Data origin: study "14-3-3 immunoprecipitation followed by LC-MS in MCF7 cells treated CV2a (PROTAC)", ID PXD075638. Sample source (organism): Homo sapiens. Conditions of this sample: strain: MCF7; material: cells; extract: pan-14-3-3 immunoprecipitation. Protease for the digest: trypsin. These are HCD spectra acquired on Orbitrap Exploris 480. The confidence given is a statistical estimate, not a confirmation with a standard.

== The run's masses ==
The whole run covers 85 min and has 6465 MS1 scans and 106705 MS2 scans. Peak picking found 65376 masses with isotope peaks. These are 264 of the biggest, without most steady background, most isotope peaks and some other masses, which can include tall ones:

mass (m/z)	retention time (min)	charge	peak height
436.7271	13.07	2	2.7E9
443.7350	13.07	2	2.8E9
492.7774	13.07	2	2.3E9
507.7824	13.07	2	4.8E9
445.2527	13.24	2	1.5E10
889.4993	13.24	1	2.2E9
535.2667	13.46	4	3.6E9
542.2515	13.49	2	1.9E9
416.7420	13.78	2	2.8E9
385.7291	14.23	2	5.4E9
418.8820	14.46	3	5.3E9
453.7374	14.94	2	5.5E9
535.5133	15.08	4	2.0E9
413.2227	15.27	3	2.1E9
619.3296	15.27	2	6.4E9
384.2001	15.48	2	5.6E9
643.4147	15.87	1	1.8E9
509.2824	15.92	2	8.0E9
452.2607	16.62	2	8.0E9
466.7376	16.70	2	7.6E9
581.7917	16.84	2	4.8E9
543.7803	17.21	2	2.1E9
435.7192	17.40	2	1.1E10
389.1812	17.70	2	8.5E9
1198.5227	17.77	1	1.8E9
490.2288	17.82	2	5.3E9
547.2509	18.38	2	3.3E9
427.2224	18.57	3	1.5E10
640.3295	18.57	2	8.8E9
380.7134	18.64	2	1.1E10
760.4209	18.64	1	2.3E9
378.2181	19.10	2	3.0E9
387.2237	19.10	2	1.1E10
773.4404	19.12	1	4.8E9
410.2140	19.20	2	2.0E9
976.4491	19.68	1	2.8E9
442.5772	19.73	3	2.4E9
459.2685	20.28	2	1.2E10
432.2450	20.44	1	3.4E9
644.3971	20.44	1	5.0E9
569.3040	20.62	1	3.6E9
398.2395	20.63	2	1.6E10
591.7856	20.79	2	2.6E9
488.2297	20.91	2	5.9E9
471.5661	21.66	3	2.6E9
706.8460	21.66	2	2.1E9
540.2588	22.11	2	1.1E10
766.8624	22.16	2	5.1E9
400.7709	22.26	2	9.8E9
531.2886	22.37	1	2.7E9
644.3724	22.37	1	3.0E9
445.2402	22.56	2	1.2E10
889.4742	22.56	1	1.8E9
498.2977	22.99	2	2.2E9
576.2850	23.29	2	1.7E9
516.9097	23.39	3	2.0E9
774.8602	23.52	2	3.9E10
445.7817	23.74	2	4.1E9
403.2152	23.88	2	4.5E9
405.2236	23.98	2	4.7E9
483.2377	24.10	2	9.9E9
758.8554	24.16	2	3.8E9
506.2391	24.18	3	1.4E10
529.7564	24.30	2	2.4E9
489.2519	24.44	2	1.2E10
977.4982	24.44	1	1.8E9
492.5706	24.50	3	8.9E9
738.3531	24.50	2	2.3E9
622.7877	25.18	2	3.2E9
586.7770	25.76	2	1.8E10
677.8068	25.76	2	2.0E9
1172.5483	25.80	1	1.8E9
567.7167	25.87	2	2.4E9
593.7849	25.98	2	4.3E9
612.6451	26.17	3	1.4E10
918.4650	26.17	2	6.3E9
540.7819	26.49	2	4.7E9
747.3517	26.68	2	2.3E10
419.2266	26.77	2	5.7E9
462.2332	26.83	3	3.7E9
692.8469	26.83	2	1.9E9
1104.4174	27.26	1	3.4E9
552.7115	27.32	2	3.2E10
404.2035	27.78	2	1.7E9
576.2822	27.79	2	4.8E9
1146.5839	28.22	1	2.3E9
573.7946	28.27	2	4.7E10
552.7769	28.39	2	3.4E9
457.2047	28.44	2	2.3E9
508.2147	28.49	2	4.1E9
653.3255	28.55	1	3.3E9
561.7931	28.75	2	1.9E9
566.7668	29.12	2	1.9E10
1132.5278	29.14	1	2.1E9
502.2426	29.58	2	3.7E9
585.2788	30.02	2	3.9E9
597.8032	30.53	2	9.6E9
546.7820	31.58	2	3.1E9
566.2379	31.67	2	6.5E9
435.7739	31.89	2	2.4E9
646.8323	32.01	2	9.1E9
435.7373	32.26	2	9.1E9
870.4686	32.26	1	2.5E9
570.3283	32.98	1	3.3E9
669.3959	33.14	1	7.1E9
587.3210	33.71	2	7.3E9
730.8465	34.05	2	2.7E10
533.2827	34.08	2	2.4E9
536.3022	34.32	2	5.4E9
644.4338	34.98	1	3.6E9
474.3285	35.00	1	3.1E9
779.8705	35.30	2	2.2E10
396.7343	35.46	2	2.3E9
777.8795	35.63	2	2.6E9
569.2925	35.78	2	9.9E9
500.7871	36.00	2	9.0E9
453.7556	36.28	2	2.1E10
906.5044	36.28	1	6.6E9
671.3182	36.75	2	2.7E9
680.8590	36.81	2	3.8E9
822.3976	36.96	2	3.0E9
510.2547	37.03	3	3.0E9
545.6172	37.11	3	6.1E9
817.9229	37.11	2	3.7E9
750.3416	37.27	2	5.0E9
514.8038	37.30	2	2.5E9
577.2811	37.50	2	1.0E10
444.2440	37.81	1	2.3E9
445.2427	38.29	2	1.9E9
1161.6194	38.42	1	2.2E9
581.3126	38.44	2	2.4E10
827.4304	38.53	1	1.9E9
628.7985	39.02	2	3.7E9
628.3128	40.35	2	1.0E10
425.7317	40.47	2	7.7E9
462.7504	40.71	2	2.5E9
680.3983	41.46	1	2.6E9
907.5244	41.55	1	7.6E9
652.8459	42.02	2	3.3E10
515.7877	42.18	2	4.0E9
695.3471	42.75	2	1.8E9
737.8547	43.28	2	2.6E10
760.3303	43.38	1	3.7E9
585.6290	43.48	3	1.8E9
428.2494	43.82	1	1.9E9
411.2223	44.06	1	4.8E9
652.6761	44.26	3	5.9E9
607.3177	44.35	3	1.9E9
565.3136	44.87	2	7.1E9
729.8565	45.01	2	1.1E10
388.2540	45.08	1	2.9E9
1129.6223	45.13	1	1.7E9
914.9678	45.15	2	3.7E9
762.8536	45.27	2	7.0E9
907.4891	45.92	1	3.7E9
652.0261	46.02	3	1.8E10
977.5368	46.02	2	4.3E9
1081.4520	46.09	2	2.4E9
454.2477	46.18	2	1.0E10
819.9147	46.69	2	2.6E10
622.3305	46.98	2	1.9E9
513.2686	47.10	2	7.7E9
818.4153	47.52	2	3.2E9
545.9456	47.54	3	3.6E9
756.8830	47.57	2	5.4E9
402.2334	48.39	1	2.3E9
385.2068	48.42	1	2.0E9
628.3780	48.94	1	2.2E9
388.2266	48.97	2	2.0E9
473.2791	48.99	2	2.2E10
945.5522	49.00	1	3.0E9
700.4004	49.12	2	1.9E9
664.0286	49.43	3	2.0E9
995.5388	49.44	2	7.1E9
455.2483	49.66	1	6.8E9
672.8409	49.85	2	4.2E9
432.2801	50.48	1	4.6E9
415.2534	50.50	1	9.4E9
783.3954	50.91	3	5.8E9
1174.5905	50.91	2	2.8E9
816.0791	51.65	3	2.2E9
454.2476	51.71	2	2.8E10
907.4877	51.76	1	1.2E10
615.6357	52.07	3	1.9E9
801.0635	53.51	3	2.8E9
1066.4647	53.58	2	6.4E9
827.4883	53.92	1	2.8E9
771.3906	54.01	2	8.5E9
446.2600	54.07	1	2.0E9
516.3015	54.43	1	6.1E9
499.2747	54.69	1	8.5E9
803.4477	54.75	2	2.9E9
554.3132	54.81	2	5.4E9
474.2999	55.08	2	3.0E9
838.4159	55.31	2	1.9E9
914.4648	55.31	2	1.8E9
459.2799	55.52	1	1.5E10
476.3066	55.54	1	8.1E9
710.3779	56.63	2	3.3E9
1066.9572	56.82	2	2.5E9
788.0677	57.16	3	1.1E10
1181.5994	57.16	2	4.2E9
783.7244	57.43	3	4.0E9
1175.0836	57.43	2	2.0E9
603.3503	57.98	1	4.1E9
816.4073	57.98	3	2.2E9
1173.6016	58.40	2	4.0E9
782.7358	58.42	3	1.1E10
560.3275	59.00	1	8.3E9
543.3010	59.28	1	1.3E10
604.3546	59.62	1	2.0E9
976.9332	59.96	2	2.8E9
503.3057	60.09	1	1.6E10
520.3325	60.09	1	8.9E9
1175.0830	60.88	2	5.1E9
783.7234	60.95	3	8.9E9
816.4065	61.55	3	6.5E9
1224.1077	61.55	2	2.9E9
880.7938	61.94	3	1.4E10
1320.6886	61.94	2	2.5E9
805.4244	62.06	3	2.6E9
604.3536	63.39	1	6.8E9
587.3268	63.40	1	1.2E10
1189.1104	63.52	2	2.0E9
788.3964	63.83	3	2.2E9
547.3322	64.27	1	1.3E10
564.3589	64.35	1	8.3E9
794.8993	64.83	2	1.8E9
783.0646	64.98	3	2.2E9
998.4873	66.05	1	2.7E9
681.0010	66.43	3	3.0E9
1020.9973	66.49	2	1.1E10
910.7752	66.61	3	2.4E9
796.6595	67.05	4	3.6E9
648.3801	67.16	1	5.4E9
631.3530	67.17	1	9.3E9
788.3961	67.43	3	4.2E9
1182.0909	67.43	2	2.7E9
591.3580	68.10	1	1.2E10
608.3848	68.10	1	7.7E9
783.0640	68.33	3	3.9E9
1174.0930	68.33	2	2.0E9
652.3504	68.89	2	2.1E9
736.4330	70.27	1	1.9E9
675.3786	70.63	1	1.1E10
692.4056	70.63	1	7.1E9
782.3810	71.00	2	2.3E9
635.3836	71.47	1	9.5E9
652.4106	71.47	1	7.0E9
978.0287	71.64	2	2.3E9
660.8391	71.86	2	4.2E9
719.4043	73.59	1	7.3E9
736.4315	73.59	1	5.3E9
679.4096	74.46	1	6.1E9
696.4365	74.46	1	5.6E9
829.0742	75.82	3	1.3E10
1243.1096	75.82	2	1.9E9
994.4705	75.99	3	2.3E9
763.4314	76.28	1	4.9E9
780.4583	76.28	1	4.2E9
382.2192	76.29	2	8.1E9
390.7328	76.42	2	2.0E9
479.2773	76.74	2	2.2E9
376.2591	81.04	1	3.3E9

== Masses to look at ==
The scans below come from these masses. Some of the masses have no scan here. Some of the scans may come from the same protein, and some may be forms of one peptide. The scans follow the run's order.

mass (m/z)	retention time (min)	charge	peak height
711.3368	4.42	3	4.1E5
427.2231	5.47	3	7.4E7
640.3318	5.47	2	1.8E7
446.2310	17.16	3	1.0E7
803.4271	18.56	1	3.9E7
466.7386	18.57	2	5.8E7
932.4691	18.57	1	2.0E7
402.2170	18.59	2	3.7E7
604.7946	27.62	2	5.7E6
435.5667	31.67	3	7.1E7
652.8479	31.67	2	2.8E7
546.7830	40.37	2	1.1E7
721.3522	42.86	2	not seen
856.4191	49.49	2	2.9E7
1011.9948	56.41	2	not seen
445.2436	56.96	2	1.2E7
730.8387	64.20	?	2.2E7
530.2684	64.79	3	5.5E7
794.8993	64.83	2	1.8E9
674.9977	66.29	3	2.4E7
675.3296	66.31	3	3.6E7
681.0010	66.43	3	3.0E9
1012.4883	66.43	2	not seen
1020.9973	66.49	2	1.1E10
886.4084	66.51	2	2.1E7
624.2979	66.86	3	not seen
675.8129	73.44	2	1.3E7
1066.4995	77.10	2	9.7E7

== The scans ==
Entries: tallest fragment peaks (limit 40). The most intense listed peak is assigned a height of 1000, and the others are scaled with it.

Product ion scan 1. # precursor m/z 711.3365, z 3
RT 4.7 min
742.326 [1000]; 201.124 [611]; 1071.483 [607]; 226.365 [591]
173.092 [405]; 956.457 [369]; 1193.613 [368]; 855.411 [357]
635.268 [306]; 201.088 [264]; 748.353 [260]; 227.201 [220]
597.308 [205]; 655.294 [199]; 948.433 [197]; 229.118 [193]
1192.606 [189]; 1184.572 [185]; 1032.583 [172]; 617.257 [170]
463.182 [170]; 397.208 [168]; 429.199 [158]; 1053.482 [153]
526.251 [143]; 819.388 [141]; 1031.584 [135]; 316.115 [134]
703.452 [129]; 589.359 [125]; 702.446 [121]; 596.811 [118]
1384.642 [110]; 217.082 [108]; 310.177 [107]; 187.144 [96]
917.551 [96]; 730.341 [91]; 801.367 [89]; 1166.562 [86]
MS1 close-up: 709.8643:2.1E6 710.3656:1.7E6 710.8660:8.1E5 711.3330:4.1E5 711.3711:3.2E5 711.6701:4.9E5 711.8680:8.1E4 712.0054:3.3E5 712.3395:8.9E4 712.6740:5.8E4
Rank 1: TAFDEAIAELDTLSEESYK - confident, 99%
Fragment annotation:
  173.092 b2
  201.088 internal EA
  201.124 internal LS
  217.082 internal DT
  229.118 internal LD
  310.177 y2
  316.115 internal DEA
  397.208 y3
  429.199 internal DEAI
  463.182 internal AFDE
  526.251 y4
  617.257 b6-H2O
  635.268 b6
  655.294 y5
  730.341 b7-H2O
  742.326 y6
  748.353 b7
  819.388 b8
  855.411 y7
  948.433 b9
  956.457 y8
  1053.482 y9-H2O
  1071.483 y9
  1166.562 y10-H2O
  1184.572 y10
  1384.642 y12

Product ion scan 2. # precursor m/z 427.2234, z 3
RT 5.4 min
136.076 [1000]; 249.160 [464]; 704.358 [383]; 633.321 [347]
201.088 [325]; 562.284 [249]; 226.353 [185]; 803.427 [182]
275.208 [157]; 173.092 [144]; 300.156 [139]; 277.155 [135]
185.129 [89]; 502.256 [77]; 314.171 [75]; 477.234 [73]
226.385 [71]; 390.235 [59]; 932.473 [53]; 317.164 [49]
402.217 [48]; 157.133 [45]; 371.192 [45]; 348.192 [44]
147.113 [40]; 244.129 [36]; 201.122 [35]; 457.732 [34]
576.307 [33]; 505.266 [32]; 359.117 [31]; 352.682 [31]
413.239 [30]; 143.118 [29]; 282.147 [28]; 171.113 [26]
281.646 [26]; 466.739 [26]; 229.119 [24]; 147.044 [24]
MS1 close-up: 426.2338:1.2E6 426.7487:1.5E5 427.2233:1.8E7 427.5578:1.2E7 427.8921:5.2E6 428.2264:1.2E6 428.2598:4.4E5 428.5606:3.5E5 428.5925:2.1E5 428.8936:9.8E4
Rank 1: YLAEVAAGDDKK - confident, 99%
Fragment annotation:
  136.076 imm Y
  143.118 internal VA-CO
  147.113 y1
  157.133 internal LA-CO
  171.113 internal VA
  173.092 internal AE-CO
  185.129 internal LA
  201.088 internal AE
  201.122 internal EV-CO
  229.119 internal EV
  244.129 y4-H2O^2
  249.160 a2
  275.208 y2
  277.155 b2
  281.646 y5^2
  282.147 internal AEV-H2O
  300.156 internal AEV
  314.171 internal LAE
  317.164 y6^2
  348.192 b3
  352.682 y7^2
  371.192 internal AEVA
  390.235 y3
  402.217 y8^2
  413.239 internal LAEV
  457.732 y9-H2O^2
  466.739 y9^2
  477.234 b4
  502.256 y10^2
  505.266 y4
  562.284 y5
  576.307 b5
  633.321 y6
  704.358 y7
  803.427 y8
  932.473 y9

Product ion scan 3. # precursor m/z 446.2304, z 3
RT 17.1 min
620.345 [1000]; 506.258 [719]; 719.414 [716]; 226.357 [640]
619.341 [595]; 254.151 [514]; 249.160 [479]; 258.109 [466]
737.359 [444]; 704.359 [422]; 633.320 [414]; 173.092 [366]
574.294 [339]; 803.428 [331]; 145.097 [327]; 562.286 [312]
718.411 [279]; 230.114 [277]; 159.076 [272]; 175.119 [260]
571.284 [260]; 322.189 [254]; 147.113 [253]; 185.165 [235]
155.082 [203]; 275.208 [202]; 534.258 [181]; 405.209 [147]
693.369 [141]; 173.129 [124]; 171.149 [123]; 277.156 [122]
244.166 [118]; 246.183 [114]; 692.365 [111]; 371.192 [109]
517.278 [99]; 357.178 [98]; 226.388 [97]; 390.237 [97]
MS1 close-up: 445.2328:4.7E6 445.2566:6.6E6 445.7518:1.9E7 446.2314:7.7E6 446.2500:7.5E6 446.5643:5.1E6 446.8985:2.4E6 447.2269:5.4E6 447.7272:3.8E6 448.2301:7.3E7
Against scan 2, the neutral mass is about 57.02 Da heavier. The peaks in common include scan 2's y1, y2, y3, y5 and y8. Shifted by that mass: scan 2's b3 to 405.209, b4 to 534.258, b5 to 633.320.
Rank 1: [+57.0215]-YLAEVAAGDDKK - possible, 55%; else YLAE[+57.0215]VAAGDDKK - unlikely, 20%; else something else - unlikely, 25%
Localization is not certain.
Fragment annotation, assuming the first:
  147.113 y1
  275.208 y2
  390.237 y3
  405.209 b3
  506.258 a4
  534.258 b4
  562.286 y5
  633.320 b5
  704.359 b6
  803.428 y8

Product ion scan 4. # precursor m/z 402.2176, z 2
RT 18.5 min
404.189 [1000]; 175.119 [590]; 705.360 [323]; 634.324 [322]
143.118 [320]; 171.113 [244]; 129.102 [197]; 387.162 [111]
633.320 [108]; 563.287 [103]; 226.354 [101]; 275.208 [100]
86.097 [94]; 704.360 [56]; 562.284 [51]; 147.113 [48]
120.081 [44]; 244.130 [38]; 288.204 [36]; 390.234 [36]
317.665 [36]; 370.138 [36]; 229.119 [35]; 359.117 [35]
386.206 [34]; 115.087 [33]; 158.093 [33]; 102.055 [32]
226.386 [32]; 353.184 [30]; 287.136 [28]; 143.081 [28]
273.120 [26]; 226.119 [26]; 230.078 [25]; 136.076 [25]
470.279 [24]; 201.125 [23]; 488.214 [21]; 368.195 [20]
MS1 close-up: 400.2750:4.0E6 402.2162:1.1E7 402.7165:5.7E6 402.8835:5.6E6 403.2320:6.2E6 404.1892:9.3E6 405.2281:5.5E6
Relative to scan 2, this peptide measures about 476.23 Da lighter. The peaks in common include scan 2's y1, y2, y3, y5, y6 and y7.
Rank 1: VAAGDDKK - confident, 99%
Fragment annotation:
  129.102 y1-H2O
  143.118 a2
  147.113 y1
  171.113 b2
  244.130 y4-H2O^2
  275.208 y2
  359.117 internal AGDD
  390.234 y3
  562.284 y5
  633.320 y6
  704.360 y7

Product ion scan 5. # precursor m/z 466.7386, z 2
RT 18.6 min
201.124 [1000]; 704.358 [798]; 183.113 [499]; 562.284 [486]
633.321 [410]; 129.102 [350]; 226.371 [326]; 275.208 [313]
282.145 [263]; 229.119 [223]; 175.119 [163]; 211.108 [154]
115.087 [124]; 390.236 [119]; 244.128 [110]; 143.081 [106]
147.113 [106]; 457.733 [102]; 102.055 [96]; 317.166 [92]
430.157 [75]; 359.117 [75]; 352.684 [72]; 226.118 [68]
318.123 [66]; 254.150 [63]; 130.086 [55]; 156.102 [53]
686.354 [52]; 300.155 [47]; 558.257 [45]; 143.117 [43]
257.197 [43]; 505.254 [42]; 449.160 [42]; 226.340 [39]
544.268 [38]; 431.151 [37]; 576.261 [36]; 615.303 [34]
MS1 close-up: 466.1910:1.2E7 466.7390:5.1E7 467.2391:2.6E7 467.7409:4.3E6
Compared with scan 4, this peptide measures about 129.04 Da heavier. The two peak together, so the shorter may have broken off the longer in the ion source. Shared peaks include that scan's y1, y2, y3, y5, y6 and y7. Moved by the same mass: scan 4's b2 to 300.155 (b3 here).
Rank 1: EVAAGDDKK - confident, 99%
Fragment annotation:
  102.055 a1
  115.087 internal AA-CO
  129.102 y1-H2O
  130.086 y1-NH3
  143.081 internal AA
  147.113 y1
  201.124 a2
  211.108 b2-H2O
  229.119 b2
  244.128 y4-H2O^2
  257.197 y2-H2O
  275.208 y2
  282.145 b3-H2O
  300.155 b3
  317.166 y6^2
  352.684 y7^2
  390.236 y3
  457.733 precursor-H2O^2
  544.268 y5-H2O
  562.284 y5
  633.321 y6
  686.354 y7-H2O
  704.358 y7

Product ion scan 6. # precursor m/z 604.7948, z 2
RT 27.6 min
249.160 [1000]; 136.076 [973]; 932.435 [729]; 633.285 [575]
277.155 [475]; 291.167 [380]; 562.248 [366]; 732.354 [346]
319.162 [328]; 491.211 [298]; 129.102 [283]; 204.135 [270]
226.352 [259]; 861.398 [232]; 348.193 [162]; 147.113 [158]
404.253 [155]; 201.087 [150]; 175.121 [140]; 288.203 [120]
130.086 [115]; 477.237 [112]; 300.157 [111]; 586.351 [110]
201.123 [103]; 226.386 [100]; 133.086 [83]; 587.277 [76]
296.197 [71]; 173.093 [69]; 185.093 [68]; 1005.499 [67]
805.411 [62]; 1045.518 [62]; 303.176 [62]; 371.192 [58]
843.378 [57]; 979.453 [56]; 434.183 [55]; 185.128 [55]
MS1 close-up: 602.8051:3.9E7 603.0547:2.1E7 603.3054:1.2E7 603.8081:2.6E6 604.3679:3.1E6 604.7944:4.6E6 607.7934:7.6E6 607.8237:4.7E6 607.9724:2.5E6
Against scan 2, this peptide measures about 71.07 Da lighter. The peaks in common include that scan's b2, b3, b4 and y1. Shifted by that mass: that scan's y3 to 319.162 (y2 here), y5 to 491.211 (y4 here), y6 to 562.248 (y5 here), y7 to 633.285 (y6 here), y8 to 732.354 (y7 here).
Rank 1: YLAEVAAGDD[+57.0215]K - likely, 75%; else something else - unlikely, 25%
Fragment annotation:
  129.102 y1-H2O
  130.086 y1-NH3
  136.076 imm Y
  147.113 y1
  173.093 internal AE-CO
  185.128 internal LA
  201.087 internal AE
  249.160 a2
  277.155 b2
  300.157 internal AEV
  319.162 y2
  348.193 b3
  371.192 internal AEVA
  477.237 b4
  491.211 y4
  562.248 y5
  633.285 y6
  732.354 y7
  861.398 y8
  932.435 y9
  1045.518 y10

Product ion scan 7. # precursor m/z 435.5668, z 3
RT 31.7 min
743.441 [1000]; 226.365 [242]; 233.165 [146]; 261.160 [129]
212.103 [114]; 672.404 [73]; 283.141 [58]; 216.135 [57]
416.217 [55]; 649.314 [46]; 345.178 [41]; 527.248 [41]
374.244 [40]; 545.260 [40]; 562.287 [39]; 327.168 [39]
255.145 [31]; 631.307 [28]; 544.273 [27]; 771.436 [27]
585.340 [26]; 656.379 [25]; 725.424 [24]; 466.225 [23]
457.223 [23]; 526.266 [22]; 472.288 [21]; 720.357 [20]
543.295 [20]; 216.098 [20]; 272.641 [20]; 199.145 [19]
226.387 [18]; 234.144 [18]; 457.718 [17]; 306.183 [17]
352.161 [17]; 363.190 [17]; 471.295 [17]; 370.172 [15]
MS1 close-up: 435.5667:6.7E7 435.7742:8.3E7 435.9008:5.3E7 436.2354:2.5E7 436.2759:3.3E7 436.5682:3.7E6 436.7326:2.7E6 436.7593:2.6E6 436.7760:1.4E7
Rank 1: FLIPNASQAESK - confident, 99%
Fragment annotation:
  216.135 y2-H2O
  233.165 a2
  234.144 y2
  261.160 b2
  272.641 y5-H2O^2
  283.141 internal PNA
  345.178 y3-H2O
  352.161 y7-NH3^2
  363.190 y3
  370.172 internal PNAS
  374.244 b3
  416.217 y4-H2O
  457.223 y9-H2O^2
  457.718 y9-NH3^2
  466.225 y9^2
  471.295 b4
  544.273 y5-H2O
  545.260 y5-NH3
  562.287 y5
  585.340 b5
  631.307 y6-H2O
  649.314 y6
  656.379 b6
  720.357 y7

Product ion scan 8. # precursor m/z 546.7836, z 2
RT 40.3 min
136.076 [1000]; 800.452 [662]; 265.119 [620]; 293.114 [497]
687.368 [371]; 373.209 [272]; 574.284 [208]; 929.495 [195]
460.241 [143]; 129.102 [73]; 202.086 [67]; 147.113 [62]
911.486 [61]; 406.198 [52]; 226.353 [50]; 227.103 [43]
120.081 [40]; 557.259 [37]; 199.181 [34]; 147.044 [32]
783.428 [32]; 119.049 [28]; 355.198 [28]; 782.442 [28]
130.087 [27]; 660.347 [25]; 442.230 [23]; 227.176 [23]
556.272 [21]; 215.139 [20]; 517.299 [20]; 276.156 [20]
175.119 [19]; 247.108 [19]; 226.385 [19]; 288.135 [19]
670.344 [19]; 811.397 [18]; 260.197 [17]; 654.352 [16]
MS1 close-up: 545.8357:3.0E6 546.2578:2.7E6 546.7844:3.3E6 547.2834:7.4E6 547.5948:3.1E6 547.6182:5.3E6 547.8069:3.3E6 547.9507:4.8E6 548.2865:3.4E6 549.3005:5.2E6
Rank 1: YEILNSPEK - confident, 99%
Fragment annotation:
  129.102 y1-H2O
  130.087 y1-NH3
  136.076 imm Y
  147.113 y1
  199.181 internal IL-CO
  227.103 internal PE
  227.176 internal IL
  265.119 a2
  276.156 y2
  293.114 b2
  355.198 y3-H2O
  373.209 y3
  406.198 b3
  442.230 y4-H2O
  460.241 y4
  556.272 y5-H2O
  557.259 y5-NH3
  574.284 y5
  670.344 y6-NH3
  687.368 y6
  782.442 y7-H2O
  783.428 y7-NH3
  800.452 y7
  911.486 y8-H2O
  929.495 y8

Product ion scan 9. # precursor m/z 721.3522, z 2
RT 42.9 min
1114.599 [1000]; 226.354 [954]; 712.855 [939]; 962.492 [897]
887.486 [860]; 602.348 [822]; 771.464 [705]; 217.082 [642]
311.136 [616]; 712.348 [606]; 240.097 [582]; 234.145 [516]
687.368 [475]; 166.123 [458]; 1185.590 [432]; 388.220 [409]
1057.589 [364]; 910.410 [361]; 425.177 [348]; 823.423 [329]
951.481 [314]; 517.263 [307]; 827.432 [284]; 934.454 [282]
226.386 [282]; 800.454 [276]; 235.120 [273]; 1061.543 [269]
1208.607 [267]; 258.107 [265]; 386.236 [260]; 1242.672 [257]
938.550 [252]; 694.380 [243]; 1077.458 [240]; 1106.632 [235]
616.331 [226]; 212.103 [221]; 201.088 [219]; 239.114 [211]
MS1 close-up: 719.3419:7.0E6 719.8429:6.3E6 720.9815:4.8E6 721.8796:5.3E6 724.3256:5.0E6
Rank 1: QQAYQEAFEISK - probable, 90%
Fragment annotation:
  234.145 y2
  239.114 b2-H2O
  240.097 b2-NH3
  311.136 b3-NH3
  694.380 y6
  712.348 precursor-H2O^2
  712.855 precursor-H2O^2+i
  823.423 y7
  934.454 y8-NH3
  951.481 y8
  1185.590 y10

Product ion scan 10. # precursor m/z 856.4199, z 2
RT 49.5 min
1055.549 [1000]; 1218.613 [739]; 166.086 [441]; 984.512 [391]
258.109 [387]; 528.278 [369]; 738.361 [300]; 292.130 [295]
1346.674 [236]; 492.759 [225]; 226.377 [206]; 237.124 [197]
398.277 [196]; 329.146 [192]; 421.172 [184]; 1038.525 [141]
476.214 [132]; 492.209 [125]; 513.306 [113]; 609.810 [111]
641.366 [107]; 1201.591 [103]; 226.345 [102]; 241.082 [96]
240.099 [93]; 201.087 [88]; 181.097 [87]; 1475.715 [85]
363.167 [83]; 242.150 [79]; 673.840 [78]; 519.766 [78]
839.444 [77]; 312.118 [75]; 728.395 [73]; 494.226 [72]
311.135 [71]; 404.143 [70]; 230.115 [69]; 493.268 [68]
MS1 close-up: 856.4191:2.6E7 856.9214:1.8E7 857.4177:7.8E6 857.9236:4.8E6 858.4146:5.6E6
Rank 1: KGIVDQSQQAYQEAF - confident, 99%
Fragment annotation:
  166.086 y1
  201.087 internal EA
  230.115 internal QE-CO
  237.124 y2
  240.099 internal QE-H2O
  258.109 internal QE
  292.130 internal YQ
  311.135 internal QEA-H2O
  329.146 internal QEA
  363.167 internal QAY
  398.277 b4
  421.172 internal YQE
  476.214 y4-H2O
  492.209 internal AYQE
  492.759 b9^2
  494.226 y4
  513.306 b5
  519.766 b10-NH3^2
  528.278 b10^2
  609.810 b11^2
  641.366 b6
  673.840 b12^2
  728.395 b7
  738.361 b13^2
  984.512 b9
  1038.525 b10-NH3
  1055.549 b10
  1201.591 b11-NH3
  1218.613 b11
  1346.674 b12
  1475.715 b13

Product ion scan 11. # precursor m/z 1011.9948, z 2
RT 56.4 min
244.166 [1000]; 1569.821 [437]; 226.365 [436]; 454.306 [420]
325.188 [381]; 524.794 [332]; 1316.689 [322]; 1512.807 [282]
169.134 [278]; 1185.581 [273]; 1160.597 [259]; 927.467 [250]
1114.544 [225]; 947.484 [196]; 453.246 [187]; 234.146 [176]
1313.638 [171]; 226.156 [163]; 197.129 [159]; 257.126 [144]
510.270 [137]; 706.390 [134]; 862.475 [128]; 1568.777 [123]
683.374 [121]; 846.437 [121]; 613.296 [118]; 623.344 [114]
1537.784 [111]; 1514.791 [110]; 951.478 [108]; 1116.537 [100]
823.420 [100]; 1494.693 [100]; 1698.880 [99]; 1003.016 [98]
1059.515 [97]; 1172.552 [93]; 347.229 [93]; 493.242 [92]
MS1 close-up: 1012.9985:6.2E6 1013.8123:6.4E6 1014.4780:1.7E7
Rank 1: GIVDQS[-18.0106]QQAYQEAFEISK - unlikely, 20%; else GIVD[-18.0106]QSQQAYQEAFEISK - unlikely, 15%; else something else - likely, 65%
Localization is not certain.
Fragment annotation, assuming the first:
  234.146 y2
  347.229 y3
  623.344 y5
  823.420 y7
  951.478 y8
  1114.544 y9
  1185.581 y10
  1313.638 y11

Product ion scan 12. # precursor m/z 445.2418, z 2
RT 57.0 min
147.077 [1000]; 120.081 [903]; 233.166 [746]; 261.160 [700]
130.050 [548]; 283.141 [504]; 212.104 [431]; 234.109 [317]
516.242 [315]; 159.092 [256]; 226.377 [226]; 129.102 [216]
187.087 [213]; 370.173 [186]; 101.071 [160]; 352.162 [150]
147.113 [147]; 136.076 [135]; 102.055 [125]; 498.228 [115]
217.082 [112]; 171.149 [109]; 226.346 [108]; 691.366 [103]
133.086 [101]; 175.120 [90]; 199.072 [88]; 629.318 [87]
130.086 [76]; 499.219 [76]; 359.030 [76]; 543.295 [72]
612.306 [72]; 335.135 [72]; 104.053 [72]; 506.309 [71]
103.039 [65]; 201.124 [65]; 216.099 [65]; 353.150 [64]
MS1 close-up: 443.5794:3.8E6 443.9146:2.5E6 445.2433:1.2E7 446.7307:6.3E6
Relative to scan 7, this peptide measures about 415.21 Da lighter. The peaks in common include that scan's b2. Shifted by that mass: scan 7's y5 to 147.077 (y1 here), y6 to 234.109 (y2 here).
Rank 1: FLIPNASQ - confident, 98%
Fragment annotation:
  101.071 imm Q
  120.081 imm F
  130.050 y1-NH3
  147.077 y1
  212.104 internal PN
  216.099 y2-H2O
  217.082 y2-NH3
  233.166 a2
  234.109 y2
  261.160 b2
  283.141 internal PNA
  370.173 internal PNAS
  498.228 y5-H2O
  499.219 y5-NH3
  516.242 y5
  612.306 y6-NH3

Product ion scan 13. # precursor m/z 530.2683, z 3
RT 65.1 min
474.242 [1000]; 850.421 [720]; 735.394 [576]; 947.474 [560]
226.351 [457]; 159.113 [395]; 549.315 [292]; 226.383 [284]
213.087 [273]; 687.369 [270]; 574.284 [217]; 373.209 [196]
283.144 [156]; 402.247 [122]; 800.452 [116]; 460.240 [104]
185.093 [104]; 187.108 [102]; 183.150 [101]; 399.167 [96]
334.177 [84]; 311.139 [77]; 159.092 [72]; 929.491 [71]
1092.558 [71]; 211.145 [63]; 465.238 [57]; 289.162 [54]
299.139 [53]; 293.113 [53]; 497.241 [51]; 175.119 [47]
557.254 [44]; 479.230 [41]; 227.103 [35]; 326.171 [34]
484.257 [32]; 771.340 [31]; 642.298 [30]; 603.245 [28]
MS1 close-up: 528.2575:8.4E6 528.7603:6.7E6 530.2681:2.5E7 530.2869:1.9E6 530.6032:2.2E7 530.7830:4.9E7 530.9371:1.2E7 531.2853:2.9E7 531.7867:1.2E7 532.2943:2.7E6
Compared with scan 8, this peptide measures about 496.23 Da heavier. Recurring here: that scan's y3, y4, y5, y6, y7 and y8.
Rank 1: SVFYYEILNSPEK - confident, 99%
Fragment annotation:
  159.113 a2
  187.108 b2
  334.177 b3
  373.209 y3
  460.240 y4
  479.230 b4-H2O
  497.241 b4
  557.254 y5-NH3
  574.284 y5
  603.245 internal FYYE
  642.298 b5-H2O
  687.369 y6
  771.340 b6-H2O
  800.452 y7
  929.491 y8
  1092.558 y9

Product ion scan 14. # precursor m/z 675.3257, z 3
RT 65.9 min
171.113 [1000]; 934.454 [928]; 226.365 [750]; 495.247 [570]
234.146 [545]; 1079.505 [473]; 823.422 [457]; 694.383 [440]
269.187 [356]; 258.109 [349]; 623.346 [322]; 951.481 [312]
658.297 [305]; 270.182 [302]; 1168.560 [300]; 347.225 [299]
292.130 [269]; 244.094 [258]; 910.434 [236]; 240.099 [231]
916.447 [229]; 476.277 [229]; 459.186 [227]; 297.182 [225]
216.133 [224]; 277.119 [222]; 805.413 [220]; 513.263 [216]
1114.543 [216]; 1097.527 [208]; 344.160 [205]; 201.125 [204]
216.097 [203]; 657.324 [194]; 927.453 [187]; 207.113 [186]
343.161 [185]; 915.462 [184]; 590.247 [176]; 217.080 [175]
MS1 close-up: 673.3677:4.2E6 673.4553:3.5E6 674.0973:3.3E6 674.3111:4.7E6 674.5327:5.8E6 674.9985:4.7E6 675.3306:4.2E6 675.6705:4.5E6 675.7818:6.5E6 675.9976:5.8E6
Rank 1: unassigned

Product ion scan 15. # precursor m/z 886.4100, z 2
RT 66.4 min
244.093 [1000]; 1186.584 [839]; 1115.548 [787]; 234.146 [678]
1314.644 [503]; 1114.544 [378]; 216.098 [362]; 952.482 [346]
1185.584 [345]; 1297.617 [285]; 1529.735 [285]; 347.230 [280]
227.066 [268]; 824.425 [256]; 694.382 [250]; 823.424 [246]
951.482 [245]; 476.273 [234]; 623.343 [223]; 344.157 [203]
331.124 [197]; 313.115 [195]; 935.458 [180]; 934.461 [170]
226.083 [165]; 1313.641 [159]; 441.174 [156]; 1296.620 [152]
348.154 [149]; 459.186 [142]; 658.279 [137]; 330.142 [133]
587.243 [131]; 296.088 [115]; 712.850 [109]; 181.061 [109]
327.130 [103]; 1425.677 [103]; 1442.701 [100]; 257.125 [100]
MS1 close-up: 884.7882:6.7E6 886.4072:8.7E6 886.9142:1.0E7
Against scan 9, the neutral mass is about 330.12 Da heavier. Shared peaks include scan 9's y2, y6, y7, y8 and y10.
Rank 1: DQSQQAYQEAFEISK - confident, 99%
Fragment annotation:
  216.098 a2
  226.083 b2-H2O
  227.066 b2-NH3
  234.146 y2
  244.093 b2
  257.125 internal QQ
  313.115 b3-H2O
  331.124 b3
  344.157 internal QSQ
  347.230 y3
  348.154 internal EAF
  441.174 b4-H2O
  459.186 b4
  476.273 y4
  587.243 b5
  623.343 y5
  658.279 b6
  694.382 y6
  823.424 y7
  824.425 y7+i
  934.461 y8-NH3
  935.458 y8-NH3+i
  951.482 y8
  1114.544 y9
  1185.584 y10
  1296.620 y11-NH3
  1313.641 y11

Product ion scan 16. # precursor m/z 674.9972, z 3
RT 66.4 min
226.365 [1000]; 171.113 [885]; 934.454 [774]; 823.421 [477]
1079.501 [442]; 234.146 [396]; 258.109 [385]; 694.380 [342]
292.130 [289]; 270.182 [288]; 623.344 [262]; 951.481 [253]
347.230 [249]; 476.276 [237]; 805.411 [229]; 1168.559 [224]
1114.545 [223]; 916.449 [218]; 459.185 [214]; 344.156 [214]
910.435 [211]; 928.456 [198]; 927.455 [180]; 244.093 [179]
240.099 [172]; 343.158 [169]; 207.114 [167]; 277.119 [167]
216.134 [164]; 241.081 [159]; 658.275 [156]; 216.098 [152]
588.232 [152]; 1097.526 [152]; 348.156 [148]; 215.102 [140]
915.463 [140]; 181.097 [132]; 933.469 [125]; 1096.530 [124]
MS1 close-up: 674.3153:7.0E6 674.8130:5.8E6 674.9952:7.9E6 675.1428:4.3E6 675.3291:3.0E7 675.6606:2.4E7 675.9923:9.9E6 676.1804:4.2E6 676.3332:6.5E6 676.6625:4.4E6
Rank 1: no peptide assigned

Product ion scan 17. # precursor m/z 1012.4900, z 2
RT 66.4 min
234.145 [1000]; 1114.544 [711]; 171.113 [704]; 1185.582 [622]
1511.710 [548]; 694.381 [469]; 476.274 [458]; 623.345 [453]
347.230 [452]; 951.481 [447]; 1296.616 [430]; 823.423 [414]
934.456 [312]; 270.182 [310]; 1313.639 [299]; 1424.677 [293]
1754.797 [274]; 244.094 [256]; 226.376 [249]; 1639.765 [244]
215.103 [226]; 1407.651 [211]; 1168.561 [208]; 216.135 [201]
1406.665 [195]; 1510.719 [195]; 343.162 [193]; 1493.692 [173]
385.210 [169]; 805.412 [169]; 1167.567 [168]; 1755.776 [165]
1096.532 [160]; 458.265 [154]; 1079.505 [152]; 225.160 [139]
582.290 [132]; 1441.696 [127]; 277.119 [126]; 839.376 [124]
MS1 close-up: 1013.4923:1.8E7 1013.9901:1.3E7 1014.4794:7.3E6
Rank 1: no peptide assigned

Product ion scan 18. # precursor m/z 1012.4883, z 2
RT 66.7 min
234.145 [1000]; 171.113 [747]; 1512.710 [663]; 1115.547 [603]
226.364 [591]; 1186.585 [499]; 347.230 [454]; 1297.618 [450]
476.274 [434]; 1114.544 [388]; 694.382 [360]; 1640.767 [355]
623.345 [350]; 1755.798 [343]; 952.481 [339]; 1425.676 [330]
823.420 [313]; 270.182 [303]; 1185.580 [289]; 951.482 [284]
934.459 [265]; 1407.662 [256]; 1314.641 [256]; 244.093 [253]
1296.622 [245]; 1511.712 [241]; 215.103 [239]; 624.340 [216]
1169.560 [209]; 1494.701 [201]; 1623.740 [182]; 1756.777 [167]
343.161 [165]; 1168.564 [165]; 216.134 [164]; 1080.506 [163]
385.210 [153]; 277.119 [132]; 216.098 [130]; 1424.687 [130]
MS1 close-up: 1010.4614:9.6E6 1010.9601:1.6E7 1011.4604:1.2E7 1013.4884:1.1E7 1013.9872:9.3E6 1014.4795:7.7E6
Against scan 15, this peptide measures about 252.16 Da heavier. Shared peaks include scan 15's y3, y4, y5, y6, y7, y8, y9 and y10.
Rank 1: GIVDQSQQ[-17.0265]AYQEAFEISK - possible, 55%; else GIVDQSQ[-17.0265]QAYQEAFEISK - unlikely, 20%; else something else - unlikely, 25%
Localization is not certain.
Fragment annotation, assuming the first:
  171.113 b2
  215.103 internal VD
  216.098 internal QS
  216.134 y2-H2O
  234.145 y2
  244.093 internal DQ
  270.182 b3
  277.119 internal FE
  343.161 internal VDQ
  347.230 y3
  385.210 b4
  476.274 y4
  623.345 y5
  694.382 y6
  823.420 y7
  934.459 y8-NH3
  951.482 y8
  952.481 y8+i
  1114.544 y9
  1168.564 y10-NH3
  1169.560 y10-NH3+i
  1185.580 y10
  1296.622 y11
  1407.662 y12-NH3
  1424.687 y12
  1494.701 y13-NH3
  1511.712 y13

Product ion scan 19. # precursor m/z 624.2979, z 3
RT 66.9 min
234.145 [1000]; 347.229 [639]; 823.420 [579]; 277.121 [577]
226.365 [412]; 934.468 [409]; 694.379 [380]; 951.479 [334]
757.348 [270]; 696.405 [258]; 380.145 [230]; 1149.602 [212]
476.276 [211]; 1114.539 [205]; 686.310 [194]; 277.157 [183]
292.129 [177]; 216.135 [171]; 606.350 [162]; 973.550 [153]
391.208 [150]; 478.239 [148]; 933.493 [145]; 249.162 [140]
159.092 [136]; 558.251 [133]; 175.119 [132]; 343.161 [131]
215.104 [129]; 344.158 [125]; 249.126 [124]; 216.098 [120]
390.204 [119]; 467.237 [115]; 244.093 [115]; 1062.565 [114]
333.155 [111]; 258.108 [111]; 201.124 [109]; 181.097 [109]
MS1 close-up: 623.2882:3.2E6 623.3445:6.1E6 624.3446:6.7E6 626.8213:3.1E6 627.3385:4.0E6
Relative to scan 15, this peptide measures about 99.07 Da heavier. The peaks in common include scan 15's y2, y3, y4, y6, y7, y8 and y9. Shifted by that mass: scan 15's b2 to 343.161 (b3 here), b4 to 558.251 (b5 here), b5 to 686.310 (b6 here), b6 to 757.348 (b7 here).
Rank 1: VDQSQQAYQEAFEISK - confident, 99%
Fragment annotation:
  201.124 internal IS
  215.104 b2
  216.098 internal QS
  216.135 y2-H2O
  234.145 y2
  244.093 internal DQ
  249.126 internal FE-CO
  258.108 internal QE
  277.121 internal FE
  292.129 internal YQ
  343.161 b3
  344.158 internal QSQ
  347.229 y3
  390.204 internal FEI
  467.237 y8-H2O^2
  476.276 y4
  558.251 b5
  686.310 b6
  694.379 y6
  757.348 b7
  823.420 y7
  951.479 y8
  1114.539 y9

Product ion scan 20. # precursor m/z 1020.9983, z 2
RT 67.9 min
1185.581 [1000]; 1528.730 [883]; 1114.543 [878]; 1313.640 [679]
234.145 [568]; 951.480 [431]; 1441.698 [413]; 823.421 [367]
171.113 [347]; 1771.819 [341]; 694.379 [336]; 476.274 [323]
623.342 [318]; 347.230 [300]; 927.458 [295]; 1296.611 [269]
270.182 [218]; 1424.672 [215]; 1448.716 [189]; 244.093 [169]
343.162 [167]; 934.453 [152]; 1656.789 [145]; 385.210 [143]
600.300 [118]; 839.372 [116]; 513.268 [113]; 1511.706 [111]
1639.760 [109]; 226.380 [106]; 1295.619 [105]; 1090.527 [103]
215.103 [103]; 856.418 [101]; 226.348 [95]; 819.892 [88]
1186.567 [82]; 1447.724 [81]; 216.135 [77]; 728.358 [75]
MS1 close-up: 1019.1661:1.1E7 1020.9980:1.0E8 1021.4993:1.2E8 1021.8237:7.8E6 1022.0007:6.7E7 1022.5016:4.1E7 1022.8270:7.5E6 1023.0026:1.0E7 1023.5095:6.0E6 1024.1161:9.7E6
Relative to scan 19, this peptide measures about 170.11 Da heavier. The peaks in common include that scan's y2, y3, y4, y6, y7, y8 and y9. Shifted by that mass: scan 19's b2 to 385.210 (b4 here), b3 to 513.268 (b5 here), b5 to 728.358 (b7 here), b6 to 856.418 (b8 here), b7 to 927.458 (b9 here).
Rank 1: GIVDQSQQAYQEAFEISK - confident, 99%
Fragment annotation:
  171.113 b2
  215.103 internal VD
  216.135 y2-H2O
  234.145 y2
  244.093 internal DQ
  270.182 b3
  343.162 internal VDQ
  347.230 y3
  385.210 b4
  476.274 y4
  513.268 b5
  600.300 b6
  623.342 y5
  694.379 y6
  728.358 b7
  819.892 y14-H2O^2
  823.421 y7
  856.418 b8
  927.458 b9
  934.453 y8-NH3
  951.480 y8
  1090.527 b10
  1114.543 y9
  1185.581 y10
  1295.619 y11-H2O
  1296.611 y11-NH3
  1313.640 y11
  1424.672 y12-NH3
  1441.698 y12
  1511.706 y13-NH3
  1528.730 y13
  1639.760 y14-NH3
  1656.789 y14
  1771.819 y15

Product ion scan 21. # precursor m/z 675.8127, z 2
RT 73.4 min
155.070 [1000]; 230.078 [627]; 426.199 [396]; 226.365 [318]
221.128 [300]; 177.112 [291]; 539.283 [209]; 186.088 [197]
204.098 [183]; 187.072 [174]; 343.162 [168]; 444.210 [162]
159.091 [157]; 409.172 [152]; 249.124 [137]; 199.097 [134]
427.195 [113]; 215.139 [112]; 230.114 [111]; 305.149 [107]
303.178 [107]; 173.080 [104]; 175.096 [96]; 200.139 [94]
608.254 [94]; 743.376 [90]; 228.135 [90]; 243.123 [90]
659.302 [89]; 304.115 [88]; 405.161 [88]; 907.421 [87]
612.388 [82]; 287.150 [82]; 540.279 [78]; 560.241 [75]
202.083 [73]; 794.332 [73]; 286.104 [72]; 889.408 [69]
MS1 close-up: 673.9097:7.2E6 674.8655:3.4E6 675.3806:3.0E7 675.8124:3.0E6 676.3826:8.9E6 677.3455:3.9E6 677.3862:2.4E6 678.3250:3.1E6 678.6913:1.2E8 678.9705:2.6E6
Rank 1: DNLTLWTSDTQG - confident, 99%
Fragment annotation:
  159.091 imm W
  186.088 y2-H2O
  187.072 y2-NH3
  202.083 a2
  204.098 y2
  230.078 b2
  286.104 internal TSD-H2O
  304.115 internal TSD
  305.149 y3
  343.162 b3
  405.161 internal TSDT
  426.199 b4-H2O
  444.210 b4
  539.283 b5-H2O
  608.254 y6
  743.376 b6
  794.332 y7
  889.408 y8-H2O
  907.421 y8

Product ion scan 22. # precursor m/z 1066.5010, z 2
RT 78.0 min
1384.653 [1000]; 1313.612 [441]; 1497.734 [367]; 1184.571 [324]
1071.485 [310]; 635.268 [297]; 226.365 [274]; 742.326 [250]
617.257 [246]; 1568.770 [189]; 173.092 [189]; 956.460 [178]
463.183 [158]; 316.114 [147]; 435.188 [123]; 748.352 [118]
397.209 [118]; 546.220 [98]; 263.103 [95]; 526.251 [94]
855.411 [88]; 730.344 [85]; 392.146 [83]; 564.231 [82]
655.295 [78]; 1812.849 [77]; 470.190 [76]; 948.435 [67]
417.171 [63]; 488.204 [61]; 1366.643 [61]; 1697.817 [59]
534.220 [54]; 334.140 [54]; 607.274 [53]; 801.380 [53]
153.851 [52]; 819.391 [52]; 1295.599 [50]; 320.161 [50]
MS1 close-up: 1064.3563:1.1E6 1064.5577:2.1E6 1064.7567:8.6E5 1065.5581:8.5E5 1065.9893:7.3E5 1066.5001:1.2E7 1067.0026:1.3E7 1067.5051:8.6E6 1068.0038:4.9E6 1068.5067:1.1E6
Same neutral mass as scan 1, at another charge, but 73 min later. Recurring here: that scan's y4, y5, y6, y7, y8, y9, y10 and y12.
Rank 1: TAFDEAIAELDTLSEESYK - confident, 99%
Fragment annotation:
  173.092 b2
  263.103 internal FD
  316.114 internal DEA
  320.161 b3
  334.140 internal AFD
  392.146 internal FDE
  397.209 y3
  435.188 b4
  463.183 internal AFDE
  526.251 y4
  546.220 b5-H2O
  564.231 b5
  607.274 a6
  617.257 b6-H2O
  635.268 b6
  655.295 y5
  730.344 b7-H2O
  742.326 y6
  748.352 b7
  801.380 b8-H2O
  819.391 b8
  855.411 y7
  948.435 b9
  956.460 y8
  1071.485 y9
  1184.571 y10
  1295.599 y11-H2O
  1313.612 y11
  1366.643 y12-H2O
  1384.653 y12
  1497.734 y13
  1568.770 y14
  1697.817 y15
  1812.849 y16

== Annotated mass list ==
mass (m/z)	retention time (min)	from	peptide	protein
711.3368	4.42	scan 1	TAFDEAIAELDTLSEESYK	YWHAZ
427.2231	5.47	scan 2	YLAEVAAGDDKK	YWHAZ
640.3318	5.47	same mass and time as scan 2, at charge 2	YLAEVAAGDDKK	YWHAZ
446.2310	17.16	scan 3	[+57.0215]-YLAEVAAGDDKK (uncertain)	YWHAZ, if the peptide is right
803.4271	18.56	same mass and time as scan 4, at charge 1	VAAGDDKK	YWHAZ
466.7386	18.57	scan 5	EVAAGDDKK	YWHAZ
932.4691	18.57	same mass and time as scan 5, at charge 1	EVAAGDDKK	YWHAZ
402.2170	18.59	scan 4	VAAGDDKK	YWHAZ
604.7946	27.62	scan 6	YLAEVAAGDD[+57.0215]K (uncertain)	YWHAZ, if the peptide is right
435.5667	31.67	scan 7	FLIPNASQAESK	YWHAZ
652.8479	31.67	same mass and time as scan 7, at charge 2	FLIPNASQAESK	YWHAZ
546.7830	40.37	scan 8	YEILNSPEK	YWHAZ (or a close relative)
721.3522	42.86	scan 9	QQAYQEAFEISK	YWHAZ (or a close relative)
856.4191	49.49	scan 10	KGIVDQSQQAYQEAF	YWHAZ
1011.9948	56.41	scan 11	GIVDQS[-18.0106]QQAYQEAFEISK (only a guess)	YWHAZ, if the peptide is right
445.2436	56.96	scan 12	FLIPNASQ	YWHAZ
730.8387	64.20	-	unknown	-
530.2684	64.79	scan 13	SVFYYEILNSPEK	YWHAZ (or a close relative)
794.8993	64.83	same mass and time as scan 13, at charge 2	SVFYYEILNSPEK	YWHAZ (or a close relative)
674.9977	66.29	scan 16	unknown	-
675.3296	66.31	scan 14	unknown	-
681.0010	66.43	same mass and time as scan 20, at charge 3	GIVDQSQQAYQEAFEISK	YWHAZ
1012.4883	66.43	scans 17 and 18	GIVDQSQQ[-17.0265]AYQEAFEISK (uncertain)	YWHAZ, if the peptide is right
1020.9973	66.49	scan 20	GIVDQSQQAYQEAFEISK	YWHAZ
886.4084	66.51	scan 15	DQSQQAYQEAFEISK	YWHAZ
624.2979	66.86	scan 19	VDQSQQAYQEAFEISK	YWHAZ
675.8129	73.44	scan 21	DNLTLWTSDTQG	YWHAZ
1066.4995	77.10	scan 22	TAFDEAIAELDTLSEESYK	YWHAZ

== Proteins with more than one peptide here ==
- Scans 1, 2, 4, 5, 7, 8, 9, 10, 12, 13, 15, 19, 20, 21 and 22: 14 peptides of 14-3-3 protein zeta/delta (YWHAZ, P63104). These scans cover residues 104-115, 128-157, 175-187, 194-212 and 223-234 of its 245 residues. 3 of the peptides could also come from a close relative. Scans 3, 6, 11 and 18 may belong here too.